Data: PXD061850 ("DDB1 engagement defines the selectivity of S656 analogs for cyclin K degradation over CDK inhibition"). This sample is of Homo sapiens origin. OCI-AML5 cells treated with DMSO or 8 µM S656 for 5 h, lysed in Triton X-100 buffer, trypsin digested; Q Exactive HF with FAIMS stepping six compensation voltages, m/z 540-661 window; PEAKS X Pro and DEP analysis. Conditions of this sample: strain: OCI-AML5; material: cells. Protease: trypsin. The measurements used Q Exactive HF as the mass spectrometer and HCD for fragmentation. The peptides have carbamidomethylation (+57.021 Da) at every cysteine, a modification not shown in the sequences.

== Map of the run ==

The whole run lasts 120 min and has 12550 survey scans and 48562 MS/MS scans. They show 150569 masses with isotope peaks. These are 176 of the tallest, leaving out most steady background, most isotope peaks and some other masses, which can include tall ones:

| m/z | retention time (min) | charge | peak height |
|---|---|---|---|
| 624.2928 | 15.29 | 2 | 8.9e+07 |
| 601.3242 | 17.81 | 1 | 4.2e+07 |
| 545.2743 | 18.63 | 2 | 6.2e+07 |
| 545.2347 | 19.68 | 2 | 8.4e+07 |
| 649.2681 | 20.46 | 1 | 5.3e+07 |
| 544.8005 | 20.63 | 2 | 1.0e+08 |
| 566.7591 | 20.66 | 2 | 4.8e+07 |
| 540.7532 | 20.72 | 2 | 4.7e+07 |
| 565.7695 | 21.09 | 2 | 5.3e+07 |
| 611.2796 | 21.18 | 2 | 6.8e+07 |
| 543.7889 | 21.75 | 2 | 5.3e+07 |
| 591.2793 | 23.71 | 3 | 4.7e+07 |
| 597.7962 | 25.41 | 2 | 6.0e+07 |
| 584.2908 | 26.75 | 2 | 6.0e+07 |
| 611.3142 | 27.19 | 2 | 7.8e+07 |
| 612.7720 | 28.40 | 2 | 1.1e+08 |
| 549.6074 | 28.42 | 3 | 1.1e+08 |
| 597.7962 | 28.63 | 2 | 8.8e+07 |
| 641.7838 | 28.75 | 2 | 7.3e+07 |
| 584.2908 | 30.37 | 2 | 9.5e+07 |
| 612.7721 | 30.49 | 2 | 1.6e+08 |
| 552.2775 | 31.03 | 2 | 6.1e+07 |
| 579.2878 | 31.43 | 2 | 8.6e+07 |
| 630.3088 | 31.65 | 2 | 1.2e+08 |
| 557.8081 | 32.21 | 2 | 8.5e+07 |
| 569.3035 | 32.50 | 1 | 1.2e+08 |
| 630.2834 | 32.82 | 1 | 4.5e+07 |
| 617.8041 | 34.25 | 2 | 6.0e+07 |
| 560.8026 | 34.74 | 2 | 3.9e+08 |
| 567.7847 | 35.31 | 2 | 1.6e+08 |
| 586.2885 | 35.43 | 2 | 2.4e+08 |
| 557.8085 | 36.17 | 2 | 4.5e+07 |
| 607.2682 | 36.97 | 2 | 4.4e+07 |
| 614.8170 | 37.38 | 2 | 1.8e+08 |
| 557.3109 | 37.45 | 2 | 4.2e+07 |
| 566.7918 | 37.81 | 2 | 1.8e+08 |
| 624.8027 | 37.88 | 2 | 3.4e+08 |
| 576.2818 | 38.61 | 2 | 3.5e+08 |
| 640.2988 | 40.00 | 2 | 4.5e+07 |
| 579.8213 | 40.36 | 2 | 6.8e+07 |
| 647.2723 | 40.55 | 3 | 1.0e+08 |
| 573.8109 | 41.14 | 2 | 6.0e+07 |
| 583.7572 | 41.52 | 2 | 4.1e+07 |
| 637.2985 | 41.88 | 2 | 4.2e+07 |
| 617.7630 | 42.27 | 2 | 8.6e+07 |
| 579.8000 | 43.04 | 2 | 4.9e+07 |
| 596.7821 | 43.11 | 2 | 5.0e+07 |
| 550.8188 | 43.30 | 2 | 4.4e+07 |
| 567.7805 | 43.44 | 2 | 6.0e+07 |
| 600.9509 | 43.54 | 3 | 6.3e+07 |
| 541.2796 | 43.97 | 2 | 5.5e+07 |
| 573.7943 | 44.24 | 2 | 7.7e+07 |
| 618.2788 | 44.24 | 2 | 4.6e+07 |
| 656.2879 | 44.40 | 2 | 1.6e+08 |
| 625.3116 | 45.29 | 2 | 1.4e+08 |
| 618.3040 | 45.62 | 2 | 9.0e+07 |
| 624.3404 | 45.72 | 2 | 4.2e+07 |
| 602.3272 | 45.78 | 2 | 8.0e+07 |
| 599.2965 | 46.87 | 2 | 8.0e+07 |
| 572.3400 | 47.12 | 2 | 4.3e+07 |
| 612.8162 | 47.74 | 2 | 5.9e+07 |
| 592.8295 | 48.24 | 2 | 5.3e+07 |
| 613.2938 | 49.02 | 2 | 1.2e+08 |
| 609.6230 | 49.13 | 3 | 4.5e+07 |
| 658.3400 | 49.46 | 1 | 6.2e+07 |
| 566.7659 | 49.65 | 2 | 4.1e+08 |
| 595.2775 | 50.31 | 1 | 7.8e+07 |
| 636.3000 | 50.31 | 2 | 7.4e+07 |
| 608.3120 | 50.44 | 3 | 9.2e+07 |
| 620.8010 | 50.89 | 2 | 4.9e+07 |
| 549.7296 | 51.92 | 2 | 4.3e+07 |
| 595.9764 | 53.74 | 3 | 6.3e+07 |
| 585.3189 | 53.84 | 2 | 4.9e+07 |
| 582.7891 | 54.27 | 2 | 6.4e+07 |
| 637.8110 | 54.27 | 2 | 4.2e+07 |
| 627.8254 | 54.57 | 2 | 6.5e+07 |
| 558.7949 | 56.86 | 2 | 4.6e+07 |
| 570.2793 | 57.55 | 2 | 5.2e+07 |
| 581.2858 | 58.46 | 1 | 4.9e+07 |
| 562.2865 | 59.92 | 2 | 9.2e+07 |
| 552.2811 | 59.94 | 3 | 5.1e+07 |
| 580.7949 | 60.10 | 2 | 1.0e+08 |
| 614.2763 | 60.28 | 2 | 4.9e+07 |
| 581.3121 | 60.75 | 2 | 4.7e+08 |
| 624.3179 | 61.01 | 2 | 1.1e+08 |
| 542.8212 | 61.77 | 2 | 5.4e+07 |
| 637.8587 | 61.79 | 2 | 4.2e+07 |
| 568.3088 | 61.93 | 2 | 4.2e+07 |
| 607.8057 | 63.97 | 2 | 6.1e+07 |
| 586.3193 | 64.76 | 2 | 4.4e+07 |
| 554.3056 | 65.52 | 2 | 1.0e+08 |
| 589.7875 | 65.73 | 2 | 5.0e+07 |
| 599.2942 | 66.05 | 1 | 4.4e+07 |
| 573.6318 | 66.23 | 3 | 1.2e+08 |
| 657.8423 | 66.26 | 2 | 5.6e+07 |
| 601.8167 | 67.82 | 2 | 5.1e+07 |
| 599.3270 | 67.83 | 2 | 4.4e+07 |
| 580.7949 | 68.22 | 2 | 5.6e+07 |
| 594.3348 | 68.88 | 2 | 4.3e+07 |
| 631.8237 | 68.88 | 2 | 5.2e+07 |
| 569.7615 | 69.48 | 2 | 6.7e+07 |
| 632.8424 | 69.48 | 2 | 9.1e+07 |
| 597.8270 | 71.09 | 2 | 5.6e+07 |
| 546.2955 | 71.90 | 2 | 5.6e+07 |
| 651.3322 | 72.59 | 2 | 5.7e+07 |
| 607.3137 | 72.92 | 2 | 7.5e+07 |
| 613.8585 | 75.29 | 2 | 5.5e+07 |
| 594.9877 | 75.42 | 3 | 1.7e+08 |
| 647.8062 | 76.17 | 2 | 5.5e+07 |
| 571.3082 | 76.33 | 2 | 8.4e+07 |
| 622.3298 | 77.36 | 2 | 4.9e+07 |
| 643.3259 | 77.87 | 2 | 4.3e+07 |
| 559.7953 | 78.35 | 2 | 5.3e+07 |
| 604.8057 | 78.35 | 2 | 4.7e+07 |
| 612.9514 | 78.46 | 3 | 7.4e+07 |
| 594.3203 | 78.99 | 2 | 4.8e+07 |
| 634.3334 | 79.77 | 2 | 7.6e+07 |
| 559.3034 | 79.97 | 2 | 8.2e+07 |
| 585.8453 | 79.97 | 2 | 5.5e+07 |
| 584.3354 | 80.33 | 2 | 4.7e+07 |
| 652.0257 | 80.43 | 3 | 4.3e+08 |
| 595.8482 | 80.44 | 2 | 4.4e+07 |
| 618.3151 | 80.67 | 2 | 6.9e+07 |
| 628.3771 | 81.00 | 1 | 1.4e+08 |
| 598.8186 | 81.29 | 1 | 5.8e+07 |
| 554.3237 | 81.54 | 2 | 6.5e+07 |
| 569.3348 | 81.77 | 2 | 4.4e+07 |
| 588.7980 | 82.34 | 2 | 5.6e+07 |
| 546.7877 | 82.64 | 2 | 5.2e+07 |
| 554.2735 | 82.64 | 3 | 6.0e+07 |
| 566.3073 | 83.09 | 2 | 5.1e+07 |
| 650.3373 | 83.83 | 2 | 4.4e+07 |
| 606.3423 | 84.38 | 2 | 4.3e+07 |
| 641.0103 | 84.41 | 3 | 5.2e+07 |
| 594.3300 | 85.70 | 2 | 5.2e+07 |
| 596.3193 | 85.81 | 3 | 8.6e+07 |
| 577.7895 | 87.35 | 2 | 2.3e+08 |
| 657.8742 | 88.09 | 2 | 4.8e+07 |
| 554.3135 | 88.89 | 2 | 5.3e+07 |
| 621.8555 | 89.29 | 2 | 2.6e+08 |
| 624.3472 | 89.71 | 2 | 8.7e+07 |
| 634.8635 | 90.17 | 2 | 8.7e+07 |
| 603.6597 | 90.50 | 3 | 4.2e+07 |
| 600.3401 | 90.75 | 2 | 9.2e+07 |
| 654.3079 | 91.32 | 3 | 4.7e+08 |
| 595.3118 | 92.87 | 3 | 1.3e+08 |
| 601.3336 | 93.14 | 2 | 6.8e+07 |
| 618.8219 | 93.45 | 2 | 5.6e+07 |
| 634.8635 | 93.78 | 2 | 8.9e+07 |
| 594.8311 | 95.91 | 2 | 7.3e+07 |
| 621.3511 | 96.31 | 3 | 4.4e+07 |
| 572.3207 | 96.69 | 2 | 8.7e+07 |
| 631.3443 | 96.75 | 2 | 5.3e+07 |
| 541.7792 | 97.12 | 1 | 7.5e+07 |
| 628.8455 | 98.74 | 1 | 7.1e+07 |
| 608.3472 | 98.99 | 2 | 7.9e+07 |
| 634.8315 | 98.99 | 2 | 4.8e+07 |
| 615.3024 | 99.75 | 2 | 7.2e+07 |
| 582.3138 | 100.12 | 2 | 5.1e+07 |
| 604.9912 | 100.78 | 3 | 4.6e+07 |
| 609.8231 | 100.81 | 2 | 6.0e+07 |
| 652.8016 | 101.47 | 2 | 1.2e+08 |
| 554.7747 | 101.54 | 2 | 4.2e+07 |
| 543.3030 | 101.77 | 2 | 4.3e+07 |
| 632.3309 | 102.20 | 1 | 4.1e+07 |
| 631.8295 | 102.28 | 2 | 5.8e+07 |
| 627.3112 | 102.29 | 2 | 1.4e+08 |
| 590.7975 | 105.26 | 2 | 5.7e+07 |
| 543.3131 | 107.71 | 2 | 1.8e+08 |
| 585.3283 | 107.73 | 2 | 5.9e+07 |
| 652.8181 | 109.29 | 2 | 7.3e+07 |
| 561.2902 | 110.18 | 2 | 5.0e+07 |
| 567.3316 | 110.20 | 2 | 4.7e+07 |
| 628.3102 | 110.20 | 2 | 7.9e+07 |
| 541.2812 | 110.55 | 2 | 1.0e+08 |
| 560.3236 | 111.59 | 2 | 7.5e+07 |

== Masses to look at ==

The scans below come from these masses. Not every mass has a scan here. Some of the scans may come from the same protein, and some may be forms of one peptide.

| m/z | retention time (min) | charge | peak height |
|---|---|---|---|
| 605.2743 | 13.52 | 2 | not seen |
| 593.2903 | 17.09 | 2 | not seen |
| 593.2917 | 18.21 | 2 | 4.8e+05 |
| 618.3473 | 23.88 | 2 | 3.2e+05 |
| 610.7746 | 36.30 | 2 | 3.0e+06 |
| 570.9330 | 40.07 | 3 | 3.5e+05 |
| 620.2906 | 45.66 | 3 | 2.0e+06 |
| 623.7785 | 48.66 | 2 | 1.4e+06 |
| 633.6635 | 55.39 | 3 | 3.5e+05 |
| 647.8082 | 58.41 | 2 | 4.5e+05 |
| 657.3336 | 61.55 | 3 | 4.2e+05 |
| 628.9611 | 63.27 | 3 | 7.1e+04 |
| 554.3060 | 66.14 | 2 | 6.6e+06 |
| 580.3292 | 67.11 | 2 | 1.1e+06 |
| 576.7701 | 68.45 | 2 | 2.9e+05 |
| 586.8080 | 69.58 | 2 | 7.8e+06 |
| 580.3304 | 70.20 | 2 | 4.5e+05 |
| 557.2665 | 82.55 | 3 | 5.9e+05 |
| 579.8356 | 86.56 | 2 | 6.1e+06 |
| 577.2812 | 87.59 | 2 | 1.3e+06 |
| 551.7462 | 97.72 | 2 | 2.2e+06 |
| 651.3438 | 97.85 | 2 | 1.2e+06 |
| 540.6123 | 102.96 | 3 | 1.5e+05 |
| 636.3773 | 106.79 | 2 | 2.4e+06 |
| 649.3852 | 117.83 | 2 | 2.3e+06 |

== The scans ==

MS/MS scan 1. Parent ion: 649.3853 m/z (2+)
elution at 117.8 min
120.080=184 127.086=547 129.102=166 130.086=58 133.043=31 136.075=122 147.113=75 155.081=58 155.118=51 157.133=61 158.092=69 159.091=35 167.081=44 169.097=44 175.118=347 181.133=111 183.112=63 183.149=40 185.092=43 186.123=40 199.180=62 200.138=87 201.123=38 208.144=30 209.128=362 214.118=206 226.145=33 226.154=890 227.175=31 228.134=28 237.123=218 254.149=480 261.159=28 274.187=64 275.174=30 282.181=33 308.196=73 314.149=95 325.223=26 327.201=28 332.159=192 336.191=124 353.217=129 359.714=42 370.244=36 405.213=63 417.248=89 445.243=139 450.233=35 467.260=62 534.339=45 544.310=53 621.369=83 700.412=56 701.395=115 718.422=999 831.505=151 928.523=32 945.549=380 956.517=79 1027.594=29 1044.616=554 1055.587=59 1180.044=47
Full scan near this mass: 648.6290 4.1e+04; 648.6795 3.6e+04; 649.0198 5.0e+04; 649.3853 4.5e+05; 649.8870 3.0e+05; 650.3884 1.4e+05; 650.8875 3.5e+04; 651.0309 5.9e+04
Assignment: (+26)-QVVNIPSFIVR [85%]
Protein: Small ribosomal subunit protein uS4 (RPS9, P46781)
Fragment ions: 120.080 (imm(F)), 127.086 (a1+), 155.081 (b1+), 158.092 (y1-NH3+), 167.081 (int PS-H2O), 175.118 (y1+), 185.092 (int PS), 186.123 (int VN-CO), 200.138 (int NI-CO), 214.118 (int VN), 226.154 (a2+), 228.134 (int NI), 237.123 (b2-NH3+), 254.149 (b2+), 261.159 (int FI), 274.187 (y2+), 314.149 (int PSF-H2O), 325.223 (a3+), 327.201 (int VNI), 332.159 (int PSF), 336.191 (b3-NH3+), 353.217 (b3+), 359.714 (y6++), 370.244 (y3-NH3+), 445.243 (int IPSF), 450.233 (b4-NH3+), 467.260 (b4+), 534.339 (y4+), 544.310 (int PSFIV), 621.369 (y5+), 700.412 (y6-H2O+), 701.395 (y6-NH3+), 718.422 (y6+), 831.505 (y7+), 928.523 (y8-NH3+), 945.549 (y8+), 1027.594 (y9-NH3+), 1044.616 (y9+)

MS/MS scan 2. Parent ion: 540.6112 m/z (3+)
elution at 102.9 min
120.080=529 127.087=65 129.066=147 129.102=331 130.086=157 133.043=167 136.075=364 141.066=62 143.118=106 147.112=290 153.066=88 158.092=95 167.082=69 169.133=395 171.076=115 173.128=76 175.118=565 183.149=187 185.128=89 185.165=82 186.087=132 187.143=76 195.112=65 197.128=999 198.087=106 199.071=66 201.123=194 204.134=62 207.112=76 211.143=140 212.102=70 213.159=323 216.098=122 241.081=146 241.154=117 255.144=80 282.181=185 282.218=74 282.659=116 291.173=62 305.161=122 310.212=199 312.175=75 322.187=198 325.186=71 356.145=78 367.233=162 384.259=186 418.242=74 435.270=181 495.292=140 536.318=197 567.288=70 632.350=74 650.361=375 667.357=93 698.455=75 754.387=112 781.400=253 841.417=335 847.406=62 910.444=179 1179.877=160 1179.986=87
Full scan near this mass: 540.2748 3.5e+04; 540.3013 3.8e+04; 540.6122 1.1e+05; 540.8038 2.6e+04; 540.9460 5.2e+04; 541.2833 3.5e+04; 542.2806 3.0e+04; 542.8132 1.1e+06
Assignment: (+26)-LGIGQSQEMNTLFR [90%]
Protein: La-related protein 1 (LARP1, Q6PKG0) (or a close relative)
Fragment ions: 120.080 (imm(F)), 158.092 (y1-NH3+), 169.133 (a2+), 175.118 (y1+), 186.087 (int GQ), 197.128 (b2+), 198.087 (int QS-H2O), 216.098 (int QS), 282.218 (a3+), 305.161 (y2-NH3+), 310.212 (b3+), 322.187 (y2+), 367.233 (b4+), 418.242 (y3-NH3+), 435.270 (y3+), 495.292 (b5+), 536.318 (y4+), 632.350 (y5-H2O+), 650.361 (y5+), 781.400 (y6+), 910.444 (y7+)

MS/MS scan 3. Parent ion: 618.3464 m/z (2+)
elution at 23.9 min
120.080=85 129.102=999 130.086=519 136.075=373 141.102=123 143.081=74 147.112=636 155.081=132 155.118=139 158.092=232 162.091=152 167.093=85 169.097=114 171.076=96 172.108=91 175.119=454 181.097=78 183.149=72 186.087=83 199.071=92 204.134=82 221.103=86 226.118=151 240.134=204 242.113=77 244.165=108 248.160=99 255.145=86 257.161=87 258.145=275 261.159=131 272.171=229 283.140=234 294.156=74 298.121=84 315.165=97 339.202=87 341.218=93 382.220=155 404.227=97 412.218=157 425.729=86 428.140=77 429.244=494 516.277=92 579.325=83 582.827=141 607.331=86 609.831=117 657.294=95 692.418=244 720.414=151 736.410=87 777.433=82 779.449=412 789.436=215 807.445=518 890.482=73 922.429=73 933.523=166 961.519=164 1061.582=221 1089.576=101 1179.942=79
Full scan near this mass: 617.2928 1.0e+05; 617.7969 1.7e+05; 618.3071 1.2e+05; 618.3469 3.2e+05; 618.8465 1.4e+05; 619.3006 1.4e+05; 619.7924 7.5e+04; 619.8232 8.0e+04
Assignment: APGRPQLSPGQK [99%]
Protein: Neutrophil cytosol factor 2 (NCF2, P19878)
Fragment ions: 129.102 (y1-H2O+), 130.086 (y1-NH3+), 141.102 (a2+), 147.112 (y1+), 169.097 (b2+), 226.118 (b3+), 242.113 (int SPG), 257.161 (y2-H2O+), 258.145 (y2-NH3+), 283.140 (int PGQ), 315.165 (y3-NH3+), 339.202 (int PQL), 382.220 (b4+), 404.227 (b8++), 412.218 (y4-NH3+), 429.244 (y4+), 516.277 (y5+), 582.827 (y11++), 607.331 (b6+), 609.831 (parent-NH3++), 692.418 (a7+), 720.414 (b7+), 779.449 (a8+), 789.436 (b8-H2O+), 807.445 (b8+), 933.523 (a10+), 961.519 (b10+), 1061.582 (a11+), 1089.576 (b11+)

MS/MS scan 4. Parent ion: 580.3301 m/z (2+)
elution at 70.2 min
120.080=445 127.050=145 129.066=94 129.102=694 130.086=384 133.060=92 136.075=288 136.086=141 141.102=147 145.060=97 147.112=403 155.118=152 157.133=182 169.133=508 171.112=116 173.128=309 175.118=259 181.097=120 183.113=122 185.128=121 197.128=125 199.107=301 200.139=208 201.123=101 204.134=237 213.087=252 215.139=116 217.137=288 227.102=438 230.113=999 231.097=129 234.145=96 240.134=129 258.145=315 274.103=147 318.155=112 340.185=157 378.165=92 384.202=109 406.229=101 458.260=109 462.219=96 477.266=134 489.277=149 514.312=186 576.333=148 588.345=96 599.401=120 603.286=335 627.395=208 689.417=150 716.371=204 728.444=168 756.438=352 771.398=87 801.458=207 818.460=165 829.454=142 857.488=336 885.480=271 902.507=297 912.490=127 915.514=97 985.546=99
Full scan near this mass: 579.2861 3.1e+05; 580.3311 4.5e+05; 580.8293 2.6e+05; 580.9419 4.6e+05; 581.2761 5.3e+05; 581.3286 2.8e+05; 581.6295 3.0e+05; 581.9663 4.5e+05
Assignment: (+26)-RAFLIEEQK [65%]
Protein: Large ribosomal subunit protein eL34 (RPL34, P49207), if the peptide is right
Fragment ions: 120.080 (imm(F)), 129.102 (y1-H2O+), 130.086 (y1-NH3+), 147.112 (y1+), 258.145 (y2-NH3+), 384.202 (b3-NH3+), 514.312 (b4+), 599.401 (a5+), 627.395 (b5+), 728.444 (a6+), 756.438 (b6+), 857.488 (a7+), 885.480 (b7+)

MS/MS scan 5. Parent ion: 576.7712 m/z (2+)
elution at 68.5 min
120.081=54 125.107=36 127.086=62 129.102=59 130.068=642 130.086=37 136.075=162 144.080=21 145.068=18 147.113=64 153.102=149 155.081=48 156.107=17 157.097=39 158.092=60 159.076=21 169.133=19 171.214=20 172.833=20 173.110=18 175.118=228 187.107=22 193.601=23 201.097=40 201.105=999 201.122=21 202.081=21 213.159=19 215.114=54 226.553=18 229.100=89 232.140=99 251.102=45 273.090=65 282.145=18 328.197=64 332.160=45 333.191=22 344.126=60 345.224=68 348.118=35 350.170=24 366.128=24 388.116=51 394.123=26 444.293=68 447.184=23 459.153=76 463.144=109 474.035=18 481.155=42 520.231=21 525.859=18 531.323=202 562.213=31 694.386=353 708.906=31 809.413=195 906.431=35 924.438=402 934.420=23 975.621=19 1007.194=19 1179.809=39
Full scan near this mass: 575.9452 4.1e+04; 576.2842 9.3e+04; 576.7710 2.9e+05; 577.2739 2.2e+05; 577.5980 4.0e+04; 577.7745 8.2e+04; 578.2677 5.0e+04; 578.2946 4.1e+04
Assignment: (+26)-AMDDYSVIGR [85%]
Protein: Selenocysteine-specific elongation factor (EEFSEC, P57772)
Fragment ions: 136.075 (imm(Y)), 158.092 (y1-NH3+), 175.118 (y1+), 187.107 (int SV), 201.105 (a2+), 213.159 (int VI), 215.114 (y2-NH3+), 229.100 (b2+), 232.140 (y2+), 251.102 (int YS), 328.197 (y3-NH3+), 332.160 (int YSV-H2O), 344.126 (b3+), 345.224 (y3+), 348.118 (int DYS-H2O), 350.170 (int YSV), 366.128 (int DYS), 394.123 (int DDY), 444.293 (y4+), 459.153 (b4+), 481.155 (int DDYS), 531.323 (y5+), 694.386 (y6+), 809.413 (y7+), 906.431 (y8-H2O+), 924.438 (y8+)

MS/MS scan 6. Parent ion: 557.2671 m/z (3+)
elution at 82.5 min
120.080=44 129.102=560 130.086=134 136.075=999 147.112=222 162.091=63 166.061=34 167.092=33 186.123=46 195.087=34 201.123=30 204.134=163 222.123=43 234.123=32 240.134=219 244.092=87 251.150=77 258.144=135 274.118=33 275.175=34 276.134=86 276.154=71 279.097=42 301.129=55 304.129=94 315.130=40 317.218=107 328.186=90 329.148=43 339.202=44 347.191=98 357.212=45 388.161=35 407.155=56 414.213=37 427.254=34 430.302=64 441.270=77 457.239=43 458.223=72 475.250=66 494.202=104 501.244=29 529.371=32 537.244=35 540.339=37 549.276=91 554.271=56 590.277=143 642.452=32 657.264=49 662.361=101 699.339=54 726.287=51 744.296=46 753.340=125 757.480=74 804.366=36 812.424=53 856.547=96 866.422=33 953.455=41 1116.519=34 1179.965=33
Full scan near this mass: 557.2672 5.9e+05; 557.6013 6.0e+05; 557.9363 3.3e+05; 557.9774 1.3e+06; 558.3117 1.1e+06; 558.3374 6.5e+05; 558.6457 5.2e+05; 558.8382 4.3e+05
Assignment: (+26)-NYLHYSLYDQAEK [85%]
Protein: 26S proteasome non-ATPase regulatory subunit 3 (PSMD3, O43242)
Fragment ions: 129.102 (y1-H2O+), 130.086 (y1-NH3+), 136.075 (imm(Y)), 147.112 (y1+), 201.123 (int SL), 244.092 (int DQ), 251.150 (int LH), 258.144 (y2-H2O+), 276.134 (a2+), 276.154 (y2+), 279.097 (int YD), 301.129 (int HY), 304.129 (b2+), 315.130 (int DQA), 347.191 (y3+), 388.161 (int HYS), 407.155 (int YDQ), 414.213 (int YLH), 457.239 (y4-H2O+), 458.223 (y4-NH3+), 475.250 (y4+), 501.244 (int LHYS), 537.244 (b4-NH3+), 554.271 (b4+), 590.277 (y5+), 753.340 (y6+), 804.366 (b6+), 866.422 (y7+), 953.455 (y8+), 1116.519 (y9+)

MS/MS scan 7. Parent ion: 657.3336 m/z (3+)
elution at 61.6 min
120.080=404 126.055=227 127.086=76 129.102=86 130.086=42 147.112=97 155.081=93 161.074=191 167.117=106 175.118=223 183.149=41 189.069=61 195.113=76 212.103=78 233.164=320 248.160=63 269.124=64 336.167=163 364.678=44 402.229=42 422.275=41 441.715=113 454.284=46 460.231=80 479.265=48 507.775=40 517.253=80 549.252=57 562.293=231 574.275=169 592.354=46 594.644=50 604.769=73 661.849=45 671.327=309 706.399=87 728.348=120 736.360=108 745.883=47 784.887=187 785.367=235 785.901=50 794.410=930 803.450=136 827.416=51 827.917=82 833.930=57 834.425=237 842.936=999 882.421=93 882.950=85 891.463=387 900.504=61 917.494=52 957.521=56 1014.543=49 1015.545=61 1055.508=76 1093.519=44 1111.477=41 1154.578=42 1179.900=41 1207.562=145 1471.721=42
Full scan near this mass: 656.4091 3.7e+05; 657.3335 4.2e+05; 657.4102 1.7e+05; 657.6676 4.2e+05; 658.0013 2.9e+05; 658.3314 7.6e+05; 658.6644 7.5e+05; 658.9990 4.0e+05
Assignment: IGDETARWITVGNCLHK [75%]
Protein: Transmembrane protein 11, mitochondrial (TMEM11, P17152), if the peptide is right
Fragment ions: 129.102 (y1-H2O+), 130.086 (y1-NH3+), 147.112 (y1+), 336.167 (y5++), 364.678 (y6++), 562.293 (y14+++), 671.327 (y5+), 728.348 (y6+), 827.416 (y7+), 833.930 (y14-H2O++), 842.936 (y14++)

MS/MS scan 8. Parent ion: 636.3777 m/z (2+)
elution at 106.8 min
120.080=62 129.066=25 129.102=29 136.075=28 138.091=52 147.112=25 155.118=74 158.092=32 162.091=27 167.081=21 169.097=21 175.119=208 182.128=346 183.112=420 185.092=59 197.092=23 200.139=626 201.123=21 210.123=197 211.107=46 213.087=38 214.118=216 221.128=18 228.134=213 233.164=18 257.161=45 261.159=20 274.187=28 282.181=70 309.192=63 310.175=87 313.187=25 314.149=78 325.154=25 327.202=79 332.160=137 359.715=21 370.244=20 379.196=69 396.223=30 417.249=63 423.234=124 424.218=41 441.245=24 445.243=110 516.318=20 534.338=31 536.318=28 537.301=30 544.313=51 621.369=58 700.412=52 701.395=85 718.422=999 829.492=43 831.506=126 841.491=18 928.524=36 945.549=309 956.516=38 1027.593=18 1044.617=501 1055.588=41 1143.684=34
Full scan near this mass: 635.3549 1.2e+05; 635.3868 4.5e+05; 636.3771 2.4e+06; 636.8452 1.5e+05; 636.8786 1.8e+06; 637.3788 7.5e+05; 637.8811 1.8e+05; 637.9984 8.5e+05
Compared with scan 1, this peptide measures about 26.02 Da lighter. The peaks in common include that scan's y2+, y4+, y5+, y6+, y6++, y7+, y8+ and y9+. Moved by the same mass: that scan's b2+ to 228.134, b3+ to 327.202, b4+ to 441.245.
Assignment: QVVNIPSFIVR [99%]
Protein: Small ribosomal subunit protein uS4 (RPS9, P46781)
Fragment ions: 120.080 (imm(F)), 158.092 (y1-NH3+), 167.081 (int PS-H2O), 175.119 (y1+), 185.092 (int PS), 200.139 (a2+), 210.123 (b2-H2O+), 211.107 (b2-NH3+), 214.118 (int VN), 228.134 (b2+), 233.164 (int FI-CO), 257.161 (y2-NH3+), 261.159 (int FI), 274.187 (y2+), 309.192 (b3-H2O+), 310.175 (b3-NH3+), 313.187 (int VVN), 314.149 (int PSF-H2O), 327.202 (b3+), 332.160 (int PSF), 359.715 (y6++), 370.244 (y3-NH3+), 423.234 (b4-H2O+), 424.218 (b4-NH3+), 441.245 (b4+), 445.243 (int IPSF), 534.338 (y4+), 536.318 (b5-H2O+), 537.301 (b5-NH3+), 544.313 (int PSFIV), 621.369 (y5+), 700.412 (y6-H2O+), 701.395 (y6-NH3+), 718.422 (y6+), 831.506 (y7+), 928.524 (y8-NH3+), 945.549 (y8+), 1027.593 (y9-NH3+), 1044.617 (y9+), 1143.684 (y10+)

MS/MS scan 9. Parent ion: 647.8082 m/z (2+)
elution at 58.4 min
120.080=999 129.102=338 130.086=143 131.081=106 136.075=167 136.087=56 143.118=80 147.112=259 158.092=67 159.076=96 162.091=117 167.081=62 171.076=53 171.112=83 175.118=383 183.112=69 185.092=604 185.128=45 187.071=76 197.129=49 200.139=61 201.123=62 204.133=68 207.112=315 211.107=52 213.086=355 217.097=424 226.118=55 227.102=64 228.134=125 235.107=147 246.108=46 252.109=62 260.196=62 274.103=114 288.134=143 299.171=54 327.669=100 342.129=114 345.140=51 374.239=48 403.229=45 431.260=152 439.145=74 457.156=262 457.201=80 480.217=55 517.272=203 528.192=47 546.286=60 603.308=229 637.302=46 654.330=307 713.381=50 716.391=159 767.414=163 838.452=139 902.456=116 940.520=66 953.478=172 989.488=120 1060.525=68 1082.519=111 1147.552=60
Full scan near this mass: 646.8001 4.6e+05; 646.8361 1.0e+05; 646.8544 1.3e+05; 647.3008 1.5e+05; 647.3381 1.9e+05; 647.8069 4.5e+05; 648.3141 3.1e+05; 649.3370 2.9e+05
Assignment: (+26)-DAEDALHNLDR [80%]
Protein: Serine/arginine-rich splicing factor 10 (SRSF10, O75494), if the peptide is right
Fragment ions: 158.092 (y1-NH3+), 175.118 (y1+), 185.092 (a2+), 213.086 (b2+), 327.669 (y5++), 342.129 (b3+), 403.229 (y3+), 439.145 (b4-H2O+), 457.156 (b4+), 480.217 (int HNLD), 517.272 (y4+), 528.192 (b5+), 637.302 (y5-NH3+), 654.330 (y5+), 767.414 (y6+), 838.452 (y7+), 953.478 (y8+), 1082.519 (y9+)

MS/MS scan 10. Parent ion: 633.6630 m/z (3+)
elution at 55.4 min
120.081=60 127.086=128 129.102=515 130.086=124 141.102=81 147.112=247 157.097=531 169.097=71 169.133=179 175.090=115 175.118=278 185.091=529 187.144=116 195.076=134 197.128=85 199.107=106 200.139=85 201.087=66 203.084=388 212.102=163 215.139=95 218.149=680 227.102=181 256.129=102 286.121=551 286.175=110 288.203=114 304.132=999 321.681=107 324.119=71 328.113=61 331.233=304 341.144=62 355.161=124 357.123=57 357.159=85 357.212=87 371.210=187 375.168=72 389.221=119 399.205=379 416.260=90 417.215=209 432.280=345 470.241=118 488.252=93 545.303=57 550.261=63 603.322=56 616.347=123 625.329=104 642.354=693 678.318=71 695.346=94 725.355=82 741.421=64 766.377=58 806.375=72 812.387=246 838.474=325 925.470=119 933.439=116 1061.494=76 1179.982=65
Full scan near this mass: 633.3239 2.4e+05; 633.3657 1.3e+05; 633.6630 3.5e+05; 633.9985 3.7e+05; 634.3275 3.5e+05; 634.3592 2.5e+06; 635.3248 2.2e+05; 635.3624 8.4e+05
Assignment: (+26)-SAAPLHSDQQPVPEQLR [85%]
Protein: Diacylglycerol kinase zeta (DGKZ, Q13574)
Fragment ions: 157.097 (a2+), 175.118 (y1+), 185.091 (b2+), 256.129 (b3+), 288.203 (y2+), 321.681 (y5++), 355.161 (int PEQ), 416.260 (y3+), 545.303 (y4+), 550.261 (int PLHSD), 603.322 (b6+), 625.329 (y5-NH3+), 642.354 (y5+), 678.318 (int PLHSDQ), 741.421 (y6+), 838.474 (y7+), 933.439 (b9+), 1061.494 (b10+)

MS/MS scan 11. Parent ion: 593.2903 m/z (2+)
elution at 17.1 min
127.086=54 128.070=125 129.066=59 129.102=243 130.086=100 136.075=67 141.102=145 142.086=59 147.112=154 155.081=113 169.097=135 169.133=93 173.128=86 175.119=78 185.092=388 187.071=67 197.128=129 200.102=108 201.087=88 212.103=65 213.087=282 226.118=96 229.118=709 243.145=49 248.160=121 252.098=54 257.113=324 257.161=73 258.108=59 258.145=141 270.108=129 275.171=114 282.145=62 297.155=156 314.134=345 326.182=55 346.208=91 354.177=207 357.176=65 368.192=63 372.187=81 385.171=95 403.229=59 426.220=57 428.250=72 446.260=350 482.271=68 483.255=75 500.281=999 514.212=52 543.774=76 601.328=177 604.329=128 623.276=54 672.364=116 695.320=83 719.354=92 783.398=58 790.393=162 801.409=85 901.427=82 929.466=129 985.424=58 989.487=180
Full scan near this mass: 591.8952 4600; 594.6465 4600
Assignment: (+26)-TEGAEATPGAQK [90%]
Protein: Gamma-interferon-inducible protein 16 (IFI16, Q16666)
Fragment ions: 127.086 (int PG-CO), 128.070 (b1+), 129.066 (int GA), 129.102 (y1-H2O+), 130.086 (y1-NH3+), 147.112 (y1+), 155.081 (int PG), 187.071 (int EG), 200.102 (int AQ), 201.087 (int AE), 226.118 (int PGA), 229.118 (a2+), 257.113 (b2+), 257.161 (y2-H2O+), 258.108 (int EGA), 258.145 (y2-NH3+), 275.171 (y2+), 314.134 (b3+), 346.208 (y3+), 354.177 (int PGAQ), 357.176 (a4+), 385.171 (b4+), 403.229 (y4+), 483.255 (y5-NH3+), 500.281 (y5+), 514.212 (b5+), 601.328 (y6+), 672.364 (y7+), 783.398 (y8-H2O+), 801.409 (y8+), 929.466 (y10+)

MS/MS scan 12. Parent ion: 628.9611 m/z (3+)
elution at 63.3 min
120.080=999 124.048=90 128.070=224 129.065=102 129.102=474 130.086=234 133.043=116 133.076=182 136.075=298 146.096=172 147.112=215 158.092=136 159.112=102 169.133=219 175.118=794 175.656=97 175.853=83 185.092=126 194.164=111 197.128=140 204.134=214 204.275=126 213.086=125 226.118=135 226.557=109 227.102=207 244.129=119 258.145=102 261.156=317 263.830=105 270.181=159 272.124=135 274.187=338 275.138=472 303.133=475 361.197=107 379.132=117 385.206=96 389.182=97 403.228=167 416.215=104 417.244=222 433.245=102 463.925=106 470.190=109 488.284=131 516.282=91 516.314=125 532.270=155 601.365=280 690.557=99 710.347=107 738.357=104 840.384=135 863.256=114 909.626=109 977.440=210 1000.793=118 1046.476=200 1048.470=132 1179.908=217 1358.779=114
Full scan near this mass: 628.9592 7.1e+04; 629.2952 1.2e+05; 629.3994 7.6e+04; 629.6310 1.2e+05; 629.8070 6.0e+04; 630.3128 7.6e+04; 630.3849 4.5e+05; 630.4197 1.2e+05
Assignment: (+26)-FELQHGTEEQQEEVR [90%]
Protein: Pre-mRNA-processing factor 6 (PRPF6, O94906)
Fragment ions: 120.080 (imm(F)), 146.096 (a1+), 158.092 (y1-NH3+), 175.118 (y1+), 274.187 (y2+), 275.138 (a2+), 303.133 (b2+), 403.228 (y3+), 416.215 (b3+), 532.270 (y4+), 738.357 (b6+), 1046.476 (y8+)

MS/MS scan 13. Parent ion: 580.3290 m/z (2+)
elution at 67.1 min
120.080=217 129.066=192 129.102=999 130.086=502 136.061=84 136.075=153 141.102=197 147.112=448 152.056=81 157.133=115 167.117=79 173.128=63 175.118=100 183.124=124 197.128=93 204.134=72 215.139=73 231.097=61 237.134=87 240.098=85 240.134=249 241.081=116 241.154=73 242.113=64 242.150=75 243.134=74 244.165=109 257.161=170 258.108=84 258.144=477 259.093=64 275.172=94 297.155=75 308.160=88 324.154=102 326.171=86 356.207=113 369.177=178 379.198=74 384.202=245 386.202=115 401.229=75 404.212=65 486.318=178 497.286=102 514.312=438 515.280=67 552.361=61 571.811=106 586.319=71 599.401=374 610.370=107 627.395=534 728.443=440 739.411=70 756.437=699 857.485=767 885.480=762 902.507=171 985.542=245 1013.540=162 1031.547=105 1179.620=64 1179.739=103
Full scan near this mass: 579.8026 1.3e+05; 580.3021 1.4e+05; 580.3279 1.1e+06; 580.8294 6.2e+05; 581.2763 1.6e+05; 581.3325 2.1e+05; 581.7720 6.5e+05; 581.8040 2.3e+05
Assignment: (+26)-RAFLIEEQK [85%]
Protein: Large ribosomal subunit protein eL34 (RPL34, P49207)
Fragment ions: 120.080 (imm(F)), 129.102 (y1-H2O+), 130.086 (y1-NH3+), 147.112 (y1+), 183.124 (b1+), 215.139 (int IE-CO), 231.097 (int EE-CO), 237.134 (b2-NH3+), 240.098 (int EQ-H2O), 241.081 (int EE-H2O), 243.134 (int IE), 257.161 (y2-H2O+), 258.108 (int EQ), 258.144 (y2-NH3+), 259.093 (int EE), 275.172 (y2+), 384.202 (b3-NH3+), 386.202 (y3-H2O+), 401.229 (b3+), 404.212 (y3+), 486.318 (a4+), 497.286 (b4-NH3+), 514.312 (b4+), 571.811 (parent-NH3++), 599.401 (a5+), 610.370 (b5-NH3+), 627.395 (b5+), 728.443 (a6+), 739.411 (b6-NH3+), 756.437 (b6+), 857.485 (a7+), 885.480 (b7+), 985.542 (a8+), 1013.540 (b8+)

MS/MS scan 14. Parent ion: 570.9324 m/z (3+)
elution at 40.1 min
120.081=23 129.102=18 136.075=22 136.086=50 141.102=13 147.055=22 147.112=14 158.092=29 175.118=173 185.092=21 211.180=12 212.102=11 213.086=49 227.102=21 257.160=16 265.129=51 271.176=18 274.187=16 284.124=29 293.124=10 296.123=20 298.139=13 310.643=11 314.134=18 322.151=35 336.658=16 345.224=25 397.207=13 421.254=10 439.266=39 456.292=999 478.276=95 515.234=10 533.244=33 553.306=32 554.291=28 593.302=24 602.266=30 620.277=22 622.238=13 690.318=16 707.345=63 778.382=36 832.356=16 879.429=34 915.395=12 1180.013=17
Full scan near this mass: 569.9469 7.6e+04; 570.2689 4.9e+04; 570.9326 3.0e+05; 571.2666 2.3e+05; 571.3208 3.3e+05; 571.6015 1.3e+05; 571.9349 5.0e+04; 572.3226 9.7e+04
Assignment: (+26)-HTGPNSPDTANDGFVR [90%]
Protein: Heterogeneous nuclear ribonucleoprotein H (HNRNPH1, P31943) (or a close relative)
Fragment ions: 120.081 (imm(F)), 136.086 (a1+), 158.092 (y1-NH3+), 175.118 (y1+), 257.160 (y2-NH3+), 265.129 (b2+), 274.187 (y2+), 296.123 (int PDT-H2O), 310.643 (b6++), 314.134 (int PDT), 322.151 (b3+), 421.254 (y3+), 478.276 (y4+), 515.234 (b5-H2O+), 533.244 (b5+), 593.302 (y5+), 602.266 (b6-H2O+), 620.277 (b6+), 690.318 (y6-NH3+), 707.345 (y6+), 778.382 (y7+), 832.356 (b8+), 879.429 (y8+), 915.395 (b9-H2O+)

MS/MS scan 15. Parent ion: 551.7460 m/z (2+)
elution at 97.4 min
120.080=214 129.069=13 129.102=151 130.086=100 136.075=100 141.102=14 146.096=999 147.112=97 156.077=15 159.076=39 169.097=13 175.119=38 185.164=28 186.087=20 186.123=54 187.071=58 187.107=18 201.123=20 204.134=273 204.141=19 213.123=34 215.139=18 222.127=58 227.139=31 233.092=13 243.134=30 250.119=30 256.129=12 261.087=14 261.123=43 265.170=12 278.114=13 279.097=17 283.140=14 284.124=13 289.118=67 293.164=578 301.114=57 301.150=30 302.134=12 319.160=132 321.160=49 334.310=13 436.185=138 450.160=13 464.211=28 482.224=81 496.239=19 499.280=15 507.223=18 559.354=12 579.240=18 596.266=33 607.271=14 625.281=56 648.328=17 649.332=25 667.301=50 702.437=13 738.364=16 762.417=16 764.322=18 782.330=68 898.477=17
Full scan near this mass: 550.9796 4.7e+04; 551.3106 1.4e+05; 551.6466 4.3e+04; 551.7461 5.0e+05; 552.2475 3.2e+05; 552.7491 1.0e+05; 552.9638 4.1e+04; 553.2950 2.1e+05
Assignment: (+26)-FFDANYDGK [90%]
Protein: Microtubule-associated protein RP/EB family member 1 (MAPRE1, Q15691) (or a close relative)
Fragment ions: 120.080 (imm(F)), 129.102 (y1-H2O+), 130.086 (y1-NH3+), 136.075 (imm(Y)), 146.096 (a1+), 147.112 (y1+), 159.076 (int DA-CO), 186.087 (int AN), 186.123 (y2-H2O+), 187.071 (int DA), 187.107 (y2-NH3+), 204.134 (y2+), 250.119 (int NY-CO), 278.114 (int NY), 279.097 (int YD), 293.164 (a2+), 301.114 (int DAN), 301.150 (y3-H2O+), 302.134 (y3-NH3+), 319.160 (y3+), 321.160 (b2+), 436.185 (b3+), 450.160 (int NYDG), 464.211 (y4-H2O+), 482.224 (y4+), 507.223 (b4+), 579.240 (y5-NH3+), 596.266 (y5+), 667.301 (y6+), 764.322 (y7-H2O+), 782.330 (y7+)

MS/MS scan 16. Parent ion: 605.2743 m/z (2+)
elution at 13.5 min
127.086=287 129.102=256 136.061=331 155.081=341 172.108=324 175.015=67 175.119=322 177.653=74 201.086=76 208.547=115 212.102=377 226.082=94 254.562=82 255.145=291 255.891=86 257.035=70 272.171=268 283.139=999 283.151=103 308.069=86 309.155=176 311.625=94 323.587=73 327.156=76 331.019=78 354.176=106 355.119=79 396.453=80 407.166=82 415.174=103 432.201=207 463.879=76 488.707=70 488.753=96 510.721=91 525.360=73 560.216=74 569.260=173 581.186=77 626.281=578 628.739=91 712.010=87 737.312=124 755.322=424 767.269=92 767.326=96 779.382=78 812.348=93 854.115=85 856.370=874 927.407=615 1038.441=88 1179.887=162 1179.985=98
Assignment: (+26)-AGQATEGHCPR [90%]
Protein: Selenocysteine-specific elongation factor (EEFSEC, P57772)
Fragment ions: 127.086 (a2+), 155.081 (b2+), 175.119 (y1+), 255.145 (a3+), 272.171 (y2+), 283.139 (b3+), 354.176 (b4+), 355.119 (int GHC), 415.174 (y3-NH3+), 432.201 (y3+), 569.260 (y4+), 626.281 (y5+), 737.312 (y6-H2O+), 755.322 (y6+), 856.370 (y7+), 927.407 (y8+), 1038.441 (y9-NH3+)

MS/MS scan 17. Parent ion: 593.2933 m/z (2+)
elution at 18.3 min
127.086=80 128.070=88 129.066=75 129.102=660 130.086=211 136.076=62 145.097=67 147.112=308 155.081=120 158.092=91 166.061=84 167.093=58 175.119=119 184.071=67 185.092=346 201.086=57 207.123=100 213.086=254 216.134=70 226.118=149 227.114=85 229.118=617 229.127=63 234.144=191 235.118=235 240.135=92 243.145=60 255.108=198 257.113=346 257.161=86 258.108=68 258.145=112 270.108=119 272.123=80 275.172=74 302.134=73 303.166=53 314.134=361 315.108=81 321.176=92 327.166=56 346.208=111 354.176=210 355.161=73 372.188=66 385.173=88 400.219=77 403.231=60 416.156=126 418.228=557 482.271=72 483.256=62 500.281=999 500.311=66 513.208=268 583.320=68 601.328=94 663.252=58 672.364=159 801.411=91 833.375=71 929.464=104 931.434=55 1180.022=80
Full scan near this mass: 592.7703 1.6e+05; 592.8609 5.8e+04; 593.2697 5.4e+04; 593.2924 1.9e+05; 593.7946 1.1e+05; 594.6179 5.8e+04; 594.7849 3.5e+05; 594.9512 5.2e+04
The same precursor as scan 11. Shared peaks include scan 11's y2+, y3+, y4+, y5+, y6+, y7+, y8+ and y10+.
Assignment: (+26)-TEGAEATPGAQK [90%]
Protein: Gamma-interferon-inducible protein 16 (IFI16, Q16666)
Fragment ions: 127.086 (int PG-CO), 128.070 (b1+), 129.066 (int GA), 129.102 (y1-H2O+), 130.086 (y1-NH3+), 147.112 (y1+), 155.081 (int PG), 201.086 (int AE), 226.118 (int PGA), 229.118 (a2+), 257.113 (b2+), 257.161 (y2-H2O+), 258.108 (int EGA), 258.145 (y2-NH3+), 272.123 (int AEA), 275.172 (y2+), 302.134 (int EAT), 314.134 (b3+), 327.166 (int ATPG), 346.208 (y3+), 354.176 (int PGAQ), 385.173 (b4+), 403.231 (y4+), 483.256 (y5-NH3+), 500.281 (y5+), 583.320 (y6-H2O+), 601.328 (y6+), 672.364 (y7+), 801.411 (y8+), 929.464 (y10+)

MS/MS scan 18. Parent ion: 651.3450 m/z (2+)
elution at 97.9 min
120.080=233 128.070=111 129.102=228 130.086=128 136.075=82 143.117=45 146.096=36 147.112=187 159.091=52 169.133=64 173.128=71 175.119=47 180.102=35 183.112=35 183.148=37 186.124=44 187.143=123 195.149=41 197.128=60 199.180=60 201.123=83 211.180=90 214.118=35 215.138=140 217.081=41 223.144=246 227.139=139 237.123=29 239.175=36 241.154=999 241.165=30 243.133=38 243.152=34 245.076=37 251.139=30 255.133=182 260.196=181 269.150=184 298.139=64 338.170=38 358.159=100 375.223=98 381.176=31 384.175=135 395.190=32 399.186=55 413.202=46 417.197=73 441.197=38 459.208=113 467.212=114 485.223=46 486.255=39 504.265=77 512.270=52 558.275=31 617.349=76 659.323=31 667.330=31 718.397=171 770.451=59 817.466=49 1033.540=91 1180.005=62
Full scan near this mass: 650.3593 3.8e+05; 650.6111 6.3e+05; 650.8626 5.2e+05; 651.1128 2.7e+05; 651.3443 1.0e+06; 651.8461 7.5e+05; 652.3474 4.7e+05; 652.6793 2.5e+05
Assignment: (+26)-ELDTVTLEDIK [85%]
Protein: 26S proteasome non-ATPase regulatory subunit 3 (PSMD3, O43242)
Fragment ions: 128.070 (a1+), 129.102 (y1-H2O+), 130.086 (y1-NH3+), 147.112 (y1+), 173.128 (int TV-CO), 183.112 (int TV-H2O), 187.143 (int TL-CO), 197.128 (int TL-H2O), 201.123 (int TV), 215.138 (int TL), 217.081 (int DT), 241.154 (a2+), 243.133 (int LE), 245.076 (int ED), 251.139 (b2-H2O+), 260.196 (y2+), 269.150 (b2+), 358.159 (int LED), 375.223 (y3+), 384.175 (b3+), 417.197 (int DTVT), 459.208 (int TLED), 467.212 (b4-H2O+), 485.223 (b4+), 486.255 (y4-H2O+), 504.265 (y4+), 617.349 (y5+), 667.330 (b6-H2O+), 718.397 (y6+), 817.466 (y7+), 1033.540 (y9+)

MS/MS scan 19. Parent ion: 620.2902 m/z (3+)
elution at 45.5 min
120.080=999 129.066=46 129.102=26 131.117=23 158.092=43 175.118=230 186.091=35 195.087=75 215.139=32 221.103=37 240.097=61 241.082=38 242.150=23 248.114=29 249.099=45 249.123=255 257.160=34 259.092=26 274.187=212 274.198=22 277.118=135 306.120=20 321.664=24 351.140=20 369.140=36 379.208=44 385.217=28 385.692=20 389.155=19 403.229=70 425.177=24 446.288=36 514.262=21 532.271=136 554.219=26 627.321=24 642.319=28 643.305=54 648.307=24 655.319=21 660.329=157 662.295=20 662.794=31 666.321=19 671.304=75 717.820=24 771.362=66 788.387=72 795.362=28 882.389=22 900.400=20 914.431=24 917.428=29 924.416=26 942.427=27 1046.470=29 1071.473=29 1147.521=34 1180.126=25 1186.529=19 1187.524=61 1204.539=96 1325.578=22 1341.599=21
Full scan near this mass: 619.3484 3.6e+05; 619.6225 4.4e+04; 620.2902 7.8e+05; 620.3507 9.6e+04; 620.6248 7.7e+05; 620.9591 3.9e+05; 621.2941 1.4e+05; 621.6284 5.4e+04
Against scan 12, this peptide measures about 26.01 Da lighter. The peaks in common include that scan's y1+, y2+, y3+, y4+ and y8+. Moved by the same mass: that scan's b2+ to 277.118.
Assignment: FELQHGTEEQQEEVR [99%]
Protein: Pre-mRNA-processing factor 6 (PRPF6, O94906)
Fragment ions: 120.080 (imm(F)), 158.092 (y1-NH3+), 175.118 (y1+), 195.087 (int HG), 241.082 (int EE-H2O), 242.150 (int LQ), 249.123 (a2+), 257.160 (y2-NH3+), 259.092 (int EE), 274.187 (y2+), 277.118 (b2+), 321.664 (y5-H2O++), 379.208 (int LQH), 385.217 (y3-H2O+), 385.692 (y6-H2O++), 403.229 (y3+), 425.177 (int HGTE), 514.262 (y4-H2O+), 532.271 (y4+), 627.321 (a5+), 642.319 (y5-H2O+), 643.305 (y5-NH3+), 655.319 (b5+), 660.329 (y5+), 662.295 (y11-H2O++), 662.794 (y11-NH3++), 671.304 (y11++), 771.362 (y6-NH3+), 788.387 (y6+), 900.400 (y7-NH3+), 914.431 (a8+), 917.428 (y7+), 924.416 (b8-H2O+), 942.427 (b8+), 1046.470 (y8+), 1071.473 (b9+), 1147.521 (y9+), 1186.529 (y10-H2O+), 1187.524 (y10-NH3+), 1204.539 (y10+), 1341.599 (y11+)

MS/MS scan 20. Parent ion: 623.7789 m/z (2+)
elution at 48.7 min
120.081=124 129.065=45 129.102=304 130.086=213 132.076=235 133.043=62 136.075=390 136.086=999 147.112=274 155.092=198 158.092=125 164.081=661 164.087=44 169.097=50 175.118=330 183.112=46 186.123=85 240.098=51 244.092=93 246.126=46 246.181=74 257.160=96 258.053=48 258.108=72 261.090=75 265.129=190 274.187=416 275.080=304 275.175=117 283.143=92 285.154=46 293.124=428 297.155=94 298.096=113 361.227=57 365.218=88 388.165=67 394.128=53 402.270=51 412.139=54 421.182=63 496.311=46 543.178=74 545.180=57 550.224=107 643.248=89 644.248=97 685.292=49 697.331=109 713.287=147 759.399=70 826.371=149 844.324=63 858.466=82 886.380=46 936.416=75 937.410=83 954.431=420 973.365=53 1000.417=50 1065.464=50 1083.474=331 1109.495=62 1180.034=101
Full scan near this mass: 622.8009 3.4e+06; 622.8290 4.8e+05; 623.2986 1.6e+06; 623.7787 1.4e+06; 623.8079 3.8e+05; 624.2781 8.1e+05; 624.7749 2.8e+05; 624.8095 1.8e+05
Assignment: (+26)-HEQEYMEVR [70%]
Protein: Transmembrane emp24 domain-containing protein 2 (TMED2, Q15363), if the peptide is right
Fragment ions: 136.075 (imm(Y)), 136.086 (a1+), 158.092 (y1-NH3+), 164.081 (b1+), 175.118 (y1+), 240.098 (int EQ-H2O), 257.160 (y2-NH3+), 258.108 (int EQ), 261.090 (int ME), 265.129 (a2+), 274.187 (y2+), 293.124 (b2+), 421.182 (b3+), 550.224 (b4+), 685.292 (a5+), 697.331 (y5+), 713.287 (b5+), 826.371 (y6+), 844.324 (b6+), 936.416 (y7-H2O+), 937.410 (y7-NH3+), 954.431 (y7+), 973.365 (b7+), 1065.464 (y8-H2O+), 1083.474 (y8+)

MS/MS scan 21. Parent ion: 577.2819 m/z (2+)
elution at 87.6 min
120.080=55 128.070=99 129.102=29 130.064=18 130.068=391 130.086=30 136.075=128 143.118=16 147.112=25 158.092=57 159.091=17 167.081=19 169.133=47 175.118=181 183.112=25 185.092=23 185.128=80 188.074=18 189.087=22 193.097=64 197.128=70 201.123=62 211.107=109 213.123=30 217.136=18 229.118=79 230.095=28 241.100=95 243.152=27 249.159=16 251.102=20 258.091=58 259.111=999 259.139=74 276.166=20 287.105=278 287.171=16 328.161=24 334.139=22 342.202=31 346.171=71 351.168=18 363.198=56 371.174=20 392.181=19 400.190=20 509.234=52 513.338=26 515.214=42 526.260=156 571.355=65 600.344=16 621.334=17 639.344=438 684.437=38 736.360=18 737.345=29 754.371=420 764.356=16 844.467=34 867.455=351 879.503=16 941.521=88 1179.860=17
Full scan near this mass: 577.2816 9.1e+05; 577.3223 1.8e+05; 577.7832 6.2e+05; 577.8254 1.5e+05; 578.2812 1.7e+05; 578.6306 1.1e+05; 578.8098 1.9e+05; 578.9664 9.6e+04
Assignment: (+26)-EMIDIYSTR [90%]
Protein: 26S proteasome non-ATPase regulatory subunit 3 (PSMD3, O43242)
Fragment ions: 128.070 (a1+), 136.075 (imm(Y)), 158.092 (y1-NH3+), 175.118 (y1+), 189.087 (int ST), 201.123 (int ID-CO), 229.118 (int ID), 251.102 (int YS), 259.111 (a2+), 259.139 (y2-NH3+), 276.166 (y2+), 287.105 (b2+), 342.202 (int IDI), 346.171 (y3-NH3+), 363.198 (y3+), 392.181 (int DIY), 400.190 (b3+), 509.234 (y4-NH3+), 515.214 (b4+), 526.260 (y4+), 621.334 (y5-H2O+), 639.344 (y5+), 736.360 (y6-H2O+), 737.345 (y6-NH3+), 754.371 (y6+), 867.455 (y7+)

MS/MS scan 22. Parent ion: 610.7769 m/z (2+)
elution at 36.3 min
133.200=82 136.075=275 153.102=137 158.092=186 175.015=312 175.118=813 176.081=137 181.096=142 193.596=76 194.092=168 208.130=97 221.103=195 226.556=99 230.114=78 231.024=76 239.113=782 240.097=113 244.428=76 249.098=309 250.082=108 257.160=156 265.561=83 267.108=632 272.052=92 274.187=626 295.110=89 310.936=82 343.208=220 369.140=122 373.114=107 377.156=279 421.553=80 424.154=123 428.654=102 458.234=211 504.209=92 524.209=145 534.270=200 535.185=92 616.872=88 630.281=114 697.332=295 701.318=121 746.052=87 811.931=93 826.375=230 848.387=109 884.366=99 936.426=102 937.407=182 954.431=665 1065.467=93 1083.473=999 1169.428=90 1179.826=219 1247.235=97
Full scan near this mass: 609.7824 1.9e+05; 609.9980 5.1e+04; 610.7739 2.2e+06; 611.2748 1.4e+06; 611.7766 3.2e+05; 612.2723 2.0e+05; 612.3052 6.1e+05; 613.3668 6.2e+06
Assignment: HEQEYMEVR [90%]
Protein: Transmembrane emp24 domain-containing protein 2 (TMED2, Q15363)
Fragment ions: 136.075 (imm(Y)), 158.092 (y1-NH3+), 175.118 (y1+), 239.113 (a2+), 249.098 (b2-H2O+), 257.160 (y2-NH3+), 267.108 (b2+), 274.187 (y2+), 295.110 (int YM), 377.156 (b3-H2O+), 424.154 (int EYM), 524.209 (b4+), 534.270 (y4+), 697.332 (y5+), 826.375 (y6+), 936.426 (y7-H2O+), 937.407 (y7-NH3+), 954.431 (y7+), 1065.467 (y8-H2O+), 1083.473 (y8+)

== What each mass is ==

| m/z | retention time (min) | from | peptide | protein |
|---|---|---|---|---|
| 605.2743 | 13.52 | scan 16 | (+26)-AGQATEGHCPR | EEFSEC |
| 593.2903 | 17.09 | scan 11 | (+26)-TEGAEATPGAQK | IFI16 |
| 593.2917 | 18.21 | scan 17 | (+26)-TEGAEATPGAQK | IFI16 |
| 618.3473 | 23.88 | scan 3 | APGRPQLSPGQK | NCF2 |
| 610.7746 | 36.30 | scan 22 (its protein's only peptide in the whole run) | HEQEYMEVR | TMED2 (rests on one peptide) |
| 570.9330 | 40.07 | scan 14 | (+26)-HTGPNSPDTANDGFVR | HNRNPH1 (or a close relative) |
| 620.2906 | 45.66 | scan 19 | FELQHGTEEQQEEVR | PRPF6 |
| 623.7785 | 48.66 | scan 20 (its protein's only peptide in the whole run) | (+26)-HEQEYMEVR (uncertain) | TMED2, if the peptide is right (rests on one peptide) |
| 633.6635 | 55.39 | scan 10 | (+26)-SAAPLHSDQQPVPEQLR | DGKZ |
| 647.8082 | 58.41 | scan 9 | (+26)-DAEDALHNLDR (uncertain) | SRSF10, if the peptide is right |
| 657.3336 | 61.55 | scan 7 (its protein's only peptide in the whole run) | IGDETARWITVGNCLHK (uncertain) | TMEM11, if the peptide is right (rests on one peptide) |
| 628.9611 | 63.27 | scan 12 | (+26)-FELQHGTEEQQEEVR | PRPF6 |
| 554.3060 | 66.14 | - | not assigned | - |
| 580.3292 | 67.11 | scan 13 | (+26)-RAFLIEEQK | RPL34 |
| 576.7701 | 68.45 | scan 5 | (+26)-AMDDYSVIGR | EEFSEC |
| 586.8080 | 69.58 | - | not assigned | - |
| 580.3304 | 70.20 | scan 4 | (+26)-RAFLIEEQK (uncertain) | RPL34, if the peptide is right |
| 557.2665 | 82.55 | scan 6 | (+26)-NYLHYSLYDQAEK | PSMD3 |
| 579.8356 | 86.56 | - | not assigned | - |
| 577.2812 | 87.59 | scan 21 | (+26)-EMIDIYSTR | PSMD3 |
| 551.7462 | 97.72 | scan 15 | (+26)-FFDANYDGK | MAPRE1 (or a close relative) |
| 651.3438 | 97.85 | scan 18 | (+26)-ELDTVTLEDIK | PSMD3 |
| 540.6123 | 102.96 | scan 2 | (+26)-LGIGQSQEMNTLFR | LARP1 (or a close relative) |
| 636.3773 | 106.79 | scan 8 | QVVNIPSFIVR | RPS9 |
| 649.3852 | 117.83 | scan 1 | (+26)-QVVNIPSFIVR | RPS9 |

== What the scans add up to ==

- Scans 5 and 16: 2 peptides of Selenocysteine-specific elongation factor (EEFSEC, P57772). These scans cover residues 398-408 and 482-491 of its 596 residues.
- Scans 6, 18 and 21: 3 peptides of 26S proteasome non-ATPase regulatory subunit 3 (PSMD3, O43242). These scans cover residues 66-76, 257-269 and 462-470 of its 534 residues.